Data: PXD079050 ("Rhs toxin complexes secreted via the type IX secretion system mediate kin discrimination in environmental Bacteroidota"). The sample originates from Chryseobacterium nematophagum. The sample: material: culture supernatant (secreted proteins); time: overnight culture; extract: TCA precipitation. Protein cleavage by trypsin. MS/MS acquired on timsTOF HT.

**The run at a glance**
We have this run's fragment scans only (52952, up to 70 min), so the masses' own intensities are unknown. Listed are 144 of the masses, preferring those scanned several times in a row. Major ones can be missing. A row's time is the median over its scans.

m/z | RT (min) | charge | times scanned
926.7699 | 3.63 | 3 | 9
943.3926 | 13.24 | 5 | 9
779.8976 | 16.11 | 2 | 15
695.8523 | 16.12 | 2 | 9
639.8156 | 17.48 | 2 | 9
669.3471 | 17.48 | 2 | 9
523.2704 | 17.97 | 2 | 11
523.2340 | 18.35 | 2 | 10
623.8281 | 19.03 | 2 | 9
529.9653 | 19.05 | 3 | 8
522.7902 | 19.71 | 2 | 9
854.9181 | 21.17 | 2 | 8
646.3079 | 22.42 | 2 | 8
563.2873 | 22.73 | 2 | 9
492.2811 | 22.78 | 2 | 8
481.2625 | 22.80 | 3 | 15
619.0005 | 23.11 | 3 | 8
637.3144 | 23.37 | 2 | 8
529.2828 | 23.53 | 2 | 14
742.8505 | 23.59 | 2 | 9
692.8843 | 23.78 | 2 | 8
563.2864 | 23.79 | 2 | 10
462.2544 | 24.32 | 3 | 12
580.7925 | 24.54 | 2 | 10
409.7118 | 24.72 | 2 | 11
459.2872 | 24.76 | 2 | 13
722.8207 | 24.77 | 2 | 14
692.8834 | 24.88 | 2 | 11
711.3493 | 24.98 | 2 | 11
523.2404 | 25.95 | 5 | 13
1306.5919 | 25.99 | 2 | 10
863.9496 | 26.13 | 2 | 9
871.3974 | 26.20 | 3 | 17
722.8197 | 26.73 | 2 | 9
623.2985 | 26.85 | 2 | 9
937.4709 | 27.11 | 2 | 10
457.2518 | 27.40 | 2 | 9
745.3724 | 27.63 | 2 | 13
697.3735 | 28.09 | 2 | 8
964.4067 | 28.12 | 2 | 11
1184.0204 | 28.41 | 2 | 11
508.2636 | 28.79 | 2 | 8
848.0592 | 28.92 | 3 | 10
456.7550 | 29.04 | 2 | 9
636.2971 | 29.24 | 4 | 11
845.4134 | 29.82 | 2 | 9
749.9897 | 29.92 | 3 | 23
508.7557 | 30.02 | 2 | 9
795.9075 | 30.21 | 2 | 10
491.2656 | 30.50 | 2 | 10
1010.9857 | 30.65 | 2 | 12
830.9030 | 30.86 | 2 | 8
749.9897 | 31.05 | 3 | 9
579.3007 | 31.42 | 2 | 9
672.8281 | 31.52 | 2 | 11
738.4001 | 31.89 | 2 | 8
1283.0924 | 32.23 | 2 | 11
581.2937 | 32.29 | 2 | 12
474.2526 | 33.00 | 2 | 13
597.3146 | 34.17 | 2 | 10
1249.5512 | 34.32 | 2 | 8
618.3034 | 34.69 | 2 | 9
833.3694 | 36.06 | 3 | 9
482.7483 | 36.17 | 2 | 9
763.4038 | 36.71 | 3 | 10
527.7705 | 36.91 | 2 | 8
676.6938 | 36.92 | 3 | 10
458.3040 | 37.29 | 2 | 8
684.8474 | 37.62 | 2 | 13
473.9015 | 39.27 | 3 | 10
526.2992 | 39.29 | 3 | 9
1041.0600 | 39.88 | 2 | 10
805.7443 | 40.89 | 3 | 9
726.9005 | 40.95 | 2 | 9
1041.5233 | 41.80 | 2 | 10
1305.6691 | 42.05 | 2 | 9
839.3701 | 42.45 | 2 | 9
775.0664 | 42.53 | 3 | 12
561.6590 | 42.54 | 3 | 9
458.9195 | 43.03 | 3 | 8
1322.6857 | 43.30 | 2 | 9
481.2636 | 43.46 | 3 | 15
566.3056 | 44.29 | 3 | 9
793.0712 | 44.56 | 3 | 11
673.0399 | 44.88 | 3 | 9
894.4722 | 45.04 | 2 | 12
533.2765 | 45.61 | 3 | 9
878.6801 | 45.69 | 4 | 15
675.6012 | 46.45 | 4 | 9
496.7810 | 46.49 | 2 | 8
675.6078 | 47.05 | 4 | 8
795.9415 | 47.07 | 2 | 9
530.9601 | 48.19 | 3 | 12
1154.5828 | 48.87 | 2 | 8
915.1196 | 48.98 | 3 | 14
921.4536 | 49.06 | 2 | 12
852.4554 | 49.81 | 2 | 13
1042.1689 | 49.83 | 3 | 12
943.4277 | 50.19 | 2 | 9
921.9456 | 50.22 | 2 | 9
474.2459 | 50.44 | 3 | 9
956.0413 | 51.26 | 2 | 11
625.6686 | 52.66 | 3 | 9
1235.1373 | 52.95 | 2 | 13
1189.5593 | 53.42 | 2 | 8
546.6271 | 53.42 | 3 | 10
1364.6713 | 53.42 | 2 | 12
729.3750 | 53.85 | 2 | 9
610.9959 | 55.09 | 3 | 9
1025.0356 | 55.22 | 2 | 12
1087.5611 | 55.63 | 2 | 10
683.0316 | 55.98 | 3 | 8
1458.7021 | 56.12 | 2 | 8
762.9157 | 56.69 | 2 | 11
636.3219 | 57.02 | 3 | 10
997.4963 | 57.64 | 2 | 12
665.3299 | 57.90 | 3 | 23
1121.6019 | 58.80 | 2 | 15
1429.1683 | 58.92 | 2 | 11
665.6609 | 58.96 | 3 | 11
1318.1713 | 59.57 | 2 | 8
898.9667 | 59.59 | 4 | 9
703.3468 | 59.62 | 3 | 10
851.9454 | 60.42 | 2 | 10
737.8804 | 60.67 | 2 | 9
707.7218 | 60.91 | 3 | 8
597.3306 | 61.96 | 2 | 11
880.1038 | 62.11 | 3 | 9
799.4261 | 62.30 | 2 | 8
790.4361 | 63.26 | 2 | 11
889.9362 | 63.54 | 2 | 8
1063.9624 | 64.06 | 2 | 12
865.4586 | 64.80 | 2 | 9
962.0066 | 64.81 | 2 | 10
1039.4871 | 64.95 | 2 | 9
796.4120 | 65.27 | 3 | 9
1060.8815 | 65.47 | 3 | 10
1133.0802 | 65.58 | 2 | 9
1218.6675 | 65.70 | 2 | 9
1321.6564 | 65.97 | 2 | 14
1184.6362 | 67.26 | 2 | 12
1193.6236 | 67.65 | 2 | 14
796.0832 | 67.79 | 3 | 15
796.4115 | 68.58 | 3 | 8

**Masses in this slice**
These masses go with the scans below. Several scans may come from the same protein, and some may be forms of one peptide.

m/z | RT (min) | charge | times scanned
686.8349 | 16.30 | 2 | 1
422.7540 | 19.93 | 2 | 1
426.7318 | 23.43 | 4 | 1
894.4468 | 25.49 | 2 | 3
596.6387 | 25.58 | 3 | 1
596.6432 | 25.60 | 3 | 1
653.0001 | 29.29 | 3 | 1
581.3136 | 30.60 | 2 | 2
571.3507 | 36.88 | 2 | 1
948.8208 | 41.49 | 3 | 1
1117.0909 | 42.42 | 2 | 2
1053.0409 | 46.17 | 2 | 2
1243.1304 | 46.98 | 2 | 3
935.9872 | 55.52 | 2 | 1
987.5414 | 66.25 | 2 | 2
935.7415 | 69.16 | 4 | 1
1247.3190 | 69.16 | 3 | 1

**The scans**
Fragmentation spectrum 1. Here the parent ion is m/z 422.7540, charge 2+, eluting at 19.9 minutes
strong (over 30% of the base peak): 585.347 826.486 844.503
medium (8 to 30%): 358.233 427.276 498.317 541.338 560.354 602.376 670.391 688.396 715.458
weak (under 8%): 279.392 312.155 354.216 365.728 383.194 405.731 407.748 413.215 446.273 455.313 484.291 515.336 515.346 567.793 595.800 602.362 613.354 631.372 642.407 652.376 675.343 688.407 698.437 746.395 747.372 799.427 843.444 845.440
Best candidate: ELSAIRR
Assignment confidence: 90%
Source protein: S-adenosylmethionine synthase (metK, A0A3M7LEA7)
Peak identities: {"515.346": "y_4", "602.376": "y_5", "715.458": "y_6", "358.233": "y_6++", "670.391": "b_6", "427.276": "y_3-NH3", "498.317": "y_4-NH3", "585.347": "y_5-NH3", "698.437": "y_6-NH3", "312.155": "b_3-H2O", "383.194": "b_4-H2O", "652.376": "b_6-H2O", "844.503": "parent"}

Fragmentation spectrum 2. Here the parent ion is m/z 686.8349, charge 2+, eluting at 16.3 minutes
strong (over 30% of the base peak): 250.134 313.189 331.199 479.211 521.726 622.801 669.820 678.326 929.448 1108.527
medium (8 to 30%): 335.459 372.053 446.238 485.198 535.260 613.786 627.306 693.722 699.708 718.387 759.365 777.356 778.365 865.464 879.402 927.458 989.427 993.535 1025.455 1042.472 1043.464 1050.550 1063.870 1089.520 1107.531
Best candidate: GAHGGGAFSGKDPSK
Assignment confidence: 90%
Source protein: S-adenosylmethionine synthase (metK, A0A3M7LEA7)
Peak identities: {"331.199": "y_3", "718.387": "y_7", "1107.531": "y_12", "622.801": "y_13++", "927.458": "b_11", "1042.472": "b_12", "613.786": "b_14++", "313.189": "y_3-H2O", "1089.520": "y_12-H2O", "1025.455": "b_12-NH3", "678.326": "parent-NH3++"}

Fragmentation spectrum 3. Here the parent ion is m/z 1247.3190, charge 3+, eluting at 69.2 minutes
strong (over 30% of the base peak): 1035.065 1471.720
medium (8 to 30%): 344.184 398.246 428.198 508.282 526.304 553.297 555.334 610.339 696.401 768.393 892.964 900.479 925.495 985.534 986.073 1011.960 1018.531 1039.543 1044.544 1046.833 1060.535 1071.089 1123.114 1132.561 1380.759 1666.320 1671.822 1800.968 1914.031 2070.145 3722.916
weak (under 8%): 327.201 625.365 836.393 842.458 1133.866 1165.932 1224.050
Best candidate: NLVAAGVADEVLVQVSYAIGVAEPC[Carbamidomethyl]GLYINTFGTTK
Assignment confidence: 90%
Source protein: S-adenosylmethionine synthase (metK, A0A3M7LEA7)
Peak identities: {"553.297": "y_5", "768.393": "y_7", "1044.544": "y_9", "1471.720": "y_13", "1671.822": "y_15", "836.393": "y_15++", "327.201": "b_3", "398.246": "b_4", "526.304": "b_6", "625.365": "b_7", "696.401": "b_8", "1039.543": "b_11", "508.282": "b_6-H2O", "428.198": "PC[Carbamidomethyl]GL internal"}

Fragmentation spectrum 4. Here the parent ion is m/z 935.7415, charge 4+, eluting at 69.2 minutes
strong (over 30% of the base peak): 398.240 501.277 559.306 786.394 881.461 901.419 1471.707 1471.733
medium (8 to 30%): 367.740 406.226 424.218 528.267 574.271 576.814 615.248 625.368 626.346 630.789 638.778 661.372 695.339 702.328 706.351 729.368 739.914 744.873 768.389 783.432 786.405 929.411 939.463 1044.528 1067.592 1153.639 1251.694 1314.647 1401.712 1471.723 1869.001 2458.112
The same neutral mass as scan 3, in a different charge state and at about the same time. Shared peaks include scan 3's b_4, b_7, y_7, y_9 and y_13.
Best candidate: NLVAAGVADEVLVQVSYAIGVAEPC[Carbamidomethyl]GLYINTFGTTK
Assignment confidence: 60%
Source protein: S-adenosylmethionine synthase (metK, A0A3M7LEA7), if the peptide is right
Peak identities: {"406.226": "y_4", "768.389": "y_7", "881.461": "y_8", "1044.528": "y_9", "1471.723": "y_13", "398.240": "b_4", "625.368": "b_7", "1251.694": "b_13"}

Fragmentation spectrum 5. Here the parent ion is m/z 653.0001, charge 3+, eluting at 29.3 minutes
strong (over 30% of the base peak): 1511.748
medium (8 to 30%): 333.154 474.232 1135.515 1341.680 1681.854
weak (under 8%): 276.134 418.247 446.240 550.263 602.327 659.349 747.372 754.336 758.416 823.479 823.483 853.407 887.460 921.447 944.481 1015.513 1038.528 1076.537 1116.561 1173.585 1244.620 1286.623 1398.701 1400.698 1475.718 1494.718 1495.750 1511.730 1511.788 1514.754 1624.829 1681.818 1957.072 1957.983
Best candidate: QKEQYHNNQLEVLGEK
Assignment confidence: 25%
Source protein: a variant or close relative of Bifunctional chorismate mutase/prephenate dehydratase (D1632_09090, A0A3M7LE03), if the peptide is right
Peak identities: {"1511.730": "b_12", "1624.829": "b_13", "1681.818": "b_14", "1494.718": "b_12-NH3", "747.372": "b_12-H2O++"}

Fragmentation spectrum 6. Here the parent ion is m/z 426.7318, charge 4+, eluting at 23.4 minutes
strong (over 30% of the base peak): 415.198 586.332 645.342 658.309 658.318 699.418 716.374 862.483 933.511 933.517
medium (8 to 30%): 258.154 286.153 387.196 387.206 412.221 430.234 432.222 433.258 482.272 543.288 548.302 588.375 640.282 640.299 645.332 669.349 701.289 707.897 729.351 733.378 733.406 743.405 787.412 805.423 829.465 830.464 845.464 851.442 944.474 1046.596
Best candidate: REEKDIAYLRPDAK
Assignment confidence: 99%
Source protein: S-adenosylmethionine synthase (metK, A0A3M7LEA7)
Peak identities: {"430.234": "y_4", "586.332": "y_5", "699.418": "y_6", "862.483": "y_7", "933.517": "y_8", "1046.596": "y_9", "286.153": "b_2", "415.198": "b_3", "543.288": "b_4", "658.318": "b_5", "412.221": "y_4-H2O", "845.464": "y_7-NH3", "640.299": "b_5-H2O", "258.154": "a_2", "387.196": "a_3", "433.258": "YLR internal", "482.272": "LRPD internal"}

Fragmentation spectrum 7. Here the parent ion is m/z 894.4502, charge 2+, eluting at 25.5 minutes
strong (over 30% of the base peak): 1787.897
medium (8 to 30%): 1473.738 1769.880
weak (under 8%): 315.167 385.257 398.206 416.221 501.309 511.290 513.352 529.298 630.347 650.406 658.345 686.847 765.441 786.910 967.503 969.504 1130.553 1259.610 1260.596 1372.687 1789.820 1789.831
Best candidate: SQVTIEYSDDHKPIR
Assignment confidence: 99%
Source protein: S-adenosylmethionine synthase (metK, A0A3M7LEA7)
Peak identities: {"385.257": "y_3", "513.352": "y_4", "650.406": "y_5", "765.441": "y_6", "967.503": "y_8", "1130.553": "y_9", "1259.610": "y_10", "1372.687": "y_11", "686.847": "y_11++", "1473.738": "y_12", "786.910": "y_13++", "315.167": "b_3", "416.221": "b_4", "529.298": "b_5", "658.345": "b_6", "398.206": "b_4-H2O", "511.290": "b_5-H2O", "630.347": "a_6", "1787.897": "parent"}

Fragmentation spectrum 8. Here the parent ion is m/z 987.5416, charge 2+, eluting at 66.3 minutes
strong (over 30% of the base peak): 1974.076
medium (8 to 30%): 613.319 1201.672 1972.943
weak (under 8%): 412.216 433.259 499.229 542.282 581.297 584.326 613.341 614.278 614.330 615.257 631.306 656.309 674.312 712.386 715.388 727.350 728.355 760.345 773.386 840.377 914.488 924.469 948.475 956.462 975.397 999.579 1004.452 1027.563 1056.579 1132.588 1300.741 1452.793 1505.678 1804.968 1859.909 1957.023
Best candidate: VAC[Carbamidomethyl]ETLVTTGQVVLAGEVK
Assignment confidence: 60%
Source protein: S-adenosylmethionine synthase (metK, A0A3M7LEA7), if the peptide is right
Peak identities: {"999.579": "y_10", "1201.672": "y_12", "1300.741": "y_13", "674.312": "b_6", "773.386": "b_7", "656.309": "b_6-H2O"}

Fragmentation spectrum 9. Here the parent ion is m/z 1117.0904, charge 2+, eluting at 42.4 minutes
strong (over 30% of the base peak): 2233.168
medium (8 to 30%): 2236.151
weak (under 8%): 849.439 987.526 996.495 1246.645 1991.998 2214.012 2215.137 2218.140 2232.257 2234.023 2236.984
Best candidate: KISELYDFIHPNASATATVR
Assignment confidence: 60%
Source protein: Peroxiredoxin (D1632_16730, A0A3M7L7N2), if the peptide is right
Peak identities: {"987.526": "y_10", "1991.998": "y_18", "849.439": "b_7", "996.495": "b_8", "1246.645": "b_10", "2233.168": "parent"}

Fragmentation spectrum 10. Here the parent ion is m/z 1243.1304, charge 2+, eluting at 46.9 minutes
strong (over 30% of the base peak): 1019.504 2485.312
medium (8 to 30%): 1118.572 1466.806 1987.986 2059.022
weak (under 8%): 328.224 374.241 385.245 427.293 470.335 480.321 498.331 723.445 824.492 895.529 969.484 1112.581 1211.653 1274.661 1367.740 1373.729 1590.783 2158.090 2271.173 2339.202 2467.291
Best candidate: not identified
Part of the spectrum fits: TLIVAPQTAGC[Carbamidomethyl]VGVVPM[Oxidation]QC[Carbamidomethyl]LQVK/2 at m/z 1243.14, with b_3 328.224, y_3 374.241, b_4 427.293, b_5 498.331, b_7 723.445, b_8 824.492, b_9 895.529, y_8 1019.504, b_11 1112.581, y_9 1118.572, b_12 1211.653, y_11 1274.661, b_14 1367.740, y_12 1373.729, b_15 1466.806, y_14 1590.783, y_18 1987.986, y_19 2059.022, y_20 2158.090, y_21 2271.173, b_22 2339.202

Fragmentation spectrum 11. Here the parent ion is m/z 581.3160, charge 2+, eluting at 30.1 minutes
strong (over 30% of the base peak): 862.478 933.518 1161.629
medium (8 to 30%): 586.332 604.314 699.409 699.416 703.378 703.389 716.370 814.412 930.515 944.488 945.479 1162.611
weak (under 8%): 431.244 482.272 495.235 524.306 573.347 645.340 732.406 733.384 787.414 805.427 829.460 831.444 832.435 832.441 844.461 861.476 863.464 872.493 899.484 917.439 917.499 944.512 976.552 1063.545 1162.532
Compared with scan 6, this peptide measures about 542.28 Da lighter. The peaks in common include that scan's y_5, y_6, y_7 and y_8.
Best candidate: DIAYLRPDAK
Assignment confidence: 99%
Source protein: S-adenosylmethionine synthase (metK, A0A3M7LEA7)
Peak identities: {"586.332": "y_5", "699.416": "y_6", "862.478": "y_7", "933.518": "y_8", "732.406": "b_6", "829.460": "b_7", "944.488": "b_8", "1161.629": "parent", "482.272": "LRPD internal"}
Likely co-fragmented peptide: ETVQVSC[Carbamidomethyl]LPK/2 at m/z 580.80, with y_5 604.314, y_6 703.378, y_7 831.444, b_8 917.439, y_8 930.515

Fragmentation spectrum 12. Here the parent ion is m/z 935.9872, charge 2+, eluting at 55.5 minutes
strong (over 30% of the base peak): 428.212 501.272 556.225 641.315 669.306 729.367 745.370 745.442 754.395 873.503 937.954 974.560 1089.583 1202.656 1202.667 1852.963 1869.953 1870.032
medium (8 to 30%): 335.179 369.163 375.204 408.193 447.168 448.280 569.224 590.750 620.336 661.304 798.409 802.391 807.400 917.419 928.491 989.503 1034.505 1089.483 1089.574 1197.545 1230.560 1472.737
Best candidate: MYNFLLDTGAPTVISTK
Assignment confidence: 90%
Source protein: Aspartyl protease (D1632_09795, A0A3M7LBH0)
Peak identities: {"448.280": "y_4", "745.442": "y_7", "873.503": "y_9", "974.560": "y_10", "1089.583": "y_11", "1202.667": "y_12", "556.225": "b_4", "669.306": "b_5", "641.315": "a_5", "375.204": "NFL internal"}

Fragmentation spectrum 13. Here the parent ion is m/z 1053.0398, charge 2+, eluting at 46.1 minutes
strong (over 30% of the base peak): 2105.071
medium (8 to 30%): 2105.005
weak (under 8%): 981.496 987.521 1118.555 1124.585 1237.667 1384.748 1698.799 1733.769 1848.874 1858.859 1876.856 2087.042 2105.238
Best candidate: ISELYDFIHPNASATATVR
Assignment confidence: 60%
Source protein: Peroxiredoxin (D1632_16730, A0A3M7L7N2), if the peptide is right
Peak identities: {"987.521": "y_10", "1124.585": "y_11", "1237.667": "y_12", "1384.748": "y_13", "981.496": "b_8", "1118.555": "b_9", "2105.071": "parent"}

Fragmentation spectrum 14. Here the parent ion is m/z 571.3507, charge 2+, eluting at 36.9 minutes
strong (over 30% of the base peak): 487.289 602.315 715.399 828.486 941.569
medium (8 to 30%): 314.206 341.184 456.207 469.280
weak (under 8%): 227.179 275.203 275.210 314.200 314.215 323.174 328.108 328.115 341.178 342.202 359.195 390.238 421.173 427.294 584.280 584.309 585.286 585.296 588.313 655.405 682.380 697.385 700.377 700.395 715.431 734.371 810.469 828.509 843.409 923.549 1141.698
Best candidate: SLLIIDPDKK
Assignment confidence: 99%
Source protein: Peroxiredoxin (D1632_16730, A0A3M7L7N2)
Peak identities: {"275.210": "y_2", "390.238": "y_3", "487.289": "y_4", "602.315": "y_5", "715.399": "y_6", "828.486": "y_7", "941.569": "y_8", "314.206": "b_3", "427.294": "b_4", "655.405": "b_6", "469.280": "y_4-H2O", "584.309": "y_5-H2O", "585.286": "y_5-NH3", "697.385": "y_6-H2O", "810.469": "y_7-H2O", "923.549": "y_8-H2O", "328.115": "DPD internal", "341.184": "PDK internal", "342.202": "IID internal", "456.207": "DPDK internal"}

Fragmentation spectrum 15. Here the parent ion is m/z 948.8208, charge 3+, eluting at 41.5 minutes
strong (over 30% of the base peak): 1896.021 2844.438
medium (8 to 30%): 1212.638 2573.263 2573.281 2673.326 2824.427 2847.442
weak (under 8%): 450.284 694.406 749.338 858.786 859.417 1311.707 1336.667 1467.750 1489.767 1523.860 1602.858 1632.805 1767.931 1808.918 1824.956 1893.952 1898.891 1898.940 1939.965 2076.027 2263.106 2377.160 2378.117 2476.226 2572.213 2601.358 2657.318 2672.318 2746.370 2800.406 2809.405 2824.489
Best candidate: VATPVNWHDGEDVIVPPAVSTEEARR
Assignment confidence: 90%
Source protein: Peroxiredoxin (D1632_16730, A0A3M7L7N2)
Peak identities: {"1212.638": "y_11", "1311.707": "y_12", "1523.860": "y_14", "1767.931": "y_16", "1824.956": "y_17", "1939.965": "y_18", "2263.106": "y_20", "2377.160": "y_21", "2476.226": "y_22", "2573.281": "y_23", "1632.805": "b_15", "2657.318": "y_24-NH3", "2844.438": "parent", "749.338": "PVNWHD internal"}
Likely co-fragmented peptide: KHLAPFPPSSPC[Carbamidomethyl]VALFK/2 at m/z 948.52, with b_4 450.284, b_6 694.406, b_14 1489.767, b_15 1602.858

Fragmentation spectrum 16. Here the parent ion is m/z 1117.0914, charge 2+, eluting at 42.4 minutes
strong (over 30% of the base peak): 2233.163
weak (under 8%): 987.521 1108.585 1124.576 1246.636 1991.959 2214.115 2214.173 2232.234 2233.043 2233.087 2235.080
Best candidate: KISELYDFIHPNASATATVR
Assignment confidence: 60%
Source protein: Peroxiredoxin (D1632_16730, A0A3M7L7N2), if the peptide is right
Peak identities: {"987.521": "y_10", "1124.576": "y_11", "1991.959": "y_18", "1246.636": "b_10", "1108.585": "parent-NH3++", "2233.163": "parent"}

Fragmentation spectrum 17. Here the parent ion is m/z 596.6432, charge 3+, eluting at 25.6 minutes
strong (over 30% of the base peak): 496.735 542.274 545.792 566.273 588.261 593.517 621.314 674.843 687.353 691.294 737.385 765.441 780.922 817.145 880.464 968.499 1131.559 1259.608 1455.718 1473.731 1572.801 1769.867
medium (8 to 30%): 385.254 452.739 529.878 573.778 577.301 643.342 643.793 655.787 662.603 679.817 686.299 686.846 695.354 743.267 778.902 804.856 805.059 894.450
Same neutral mass as scan 7, at another charge and at about the same time. Shared peaks include scan 7's y_3, y_6, y_10, y_11++ and y_12.
Best candidate: SQVTIEYSDDHKPIR
Assignment confidence: 90%
Source protein: S-adenosylmethionine synthase (metK, A0A3M7LEA7)
Peak identities: {"385.254": "y_3", "765.441": "y_6", "880.464": "y_7", "1259.608": "y_10", "686.846": "y_11++", "1473.731": "y_12", "737.385": "y_12++", "1572.801": "y_13", "1455.718": "y_12-H2O", "894.450": "parent++", "687.353": "y_11++ isotope"}

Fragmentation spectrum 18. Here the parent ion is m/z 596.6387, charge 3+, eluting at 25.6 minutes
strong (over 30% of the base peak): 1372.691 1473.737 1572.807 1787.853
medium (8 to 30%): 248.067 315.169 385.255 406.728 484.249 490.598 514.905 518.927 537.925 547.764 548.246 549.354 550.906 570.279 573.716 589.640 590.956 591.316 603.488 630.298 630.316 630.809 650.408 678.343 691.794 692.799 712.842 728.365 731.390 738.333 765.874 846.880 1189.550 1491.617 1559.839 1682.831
Same neutral mass as scan 7, at another charge and at about the same time. Recurring here: scan 7's b_3, y_3, y_5, y_11 and y_12.
Best candidate: SQVTIEYSDDHKPIR
Assignment confidence: 99%
Source protein: S-adenosylmethionine synthase (metK, A0A3M7LEA7)
Peak identities: {"385.255": "y_3", "650.408": "y_5", "484.249": "y_8++", "630.298": "y_10++", "1372.691": "y_11", "1473.737": "y_12", "1572.807": "y_13", "315.169": "b_3", "678.343": "y_11-NH3++", "728.365": "y_12-H2O++", "1682.831": "y_14-H2O", "590.956": "parent-NH3+++"}

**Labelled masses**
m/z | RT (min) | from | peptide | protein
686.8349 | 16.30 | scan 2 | GAHGGGAFSGKDPSK | metK
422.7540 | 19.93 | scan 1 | ELSAIRR | metK
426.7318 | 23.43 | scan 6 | REEKDIAYLRPDAK | metK
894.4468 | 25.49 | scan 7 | SQVTIEYSDDHKPIR | metK
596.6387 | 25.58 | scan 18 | SQVTIEYSDDHKPIR | metK
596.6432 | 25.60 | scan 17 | SQVTIEYSDDHKPIR | metK
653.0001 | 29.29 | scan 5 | QKEQYHNNQLEVLGEK (only a guess) | a variant or close relative of Bifunctional chorismate mutase/prephenate dehydratase (A0A3M7LE03), if the peptide is right
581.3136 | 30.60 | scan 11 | DIAYLRPDAK | metK
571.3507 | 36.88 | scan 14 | SLLIIDPDKK | Peroxiredoxin (A0A3M7L7N2)
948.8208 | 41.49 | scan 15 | VATPVNWHDGEDVIVPPAVSTEEARR | Peroxiredoxin (A0A3M7L7N2)
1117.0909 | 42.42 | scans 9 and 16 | KISELYDFIHPNASATATVR (uncertain) | Peroxiredoxin (A0A3M7L7N2), if the peptide is right
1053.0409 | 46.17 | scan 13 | ISELYDFIHPNASATATVR (uncertain) | Peroxiredoxin (A0A3M7L7N2), if the peptide is right
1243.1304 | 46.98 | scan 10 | unknown | -
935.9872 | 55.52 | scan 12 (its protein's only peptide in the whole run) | MYNFLLDTGAPTVISTK | Aspartyl protease (A0A3M7LBH0) (rests on one peptide)
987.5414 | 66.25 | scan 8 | VAC[Carbamidomethyl]ETLVTTGQVVLAGEVK (uncertain) | metK, if the peptide is right
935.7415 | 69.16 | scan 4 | NLVAAGVADEVLVQVSYAIGVAEPC[Carbamidomethyl]GLYINTFGTTK (uncertain) | metK, if the peptide is right
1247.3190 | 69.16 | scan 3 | NLVAAGVADEVLVQVSYAIGVAEPC[Carbamidomethyl]GLYINTFGTTK | metK

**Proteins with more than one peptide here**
- Scans 1, 2, 3, 6, 7, 11, 17 and 18: 6 peptides of S-adenosylmethionine synthase (metK, A0A3M7LEA7). These scans cover residues 155-189, 275-289 and 304-339 of its 426 residues. Scans 4 and 8 may belong here too.
- Scans 14 and 15: 2 peptides of Peroxiredoxin (D1632_16730, A0A3M7L7N2). These scans cover residues 123-132 and 165-190 of its 211 residues. Scans 9, 13 and 16 may belong here too.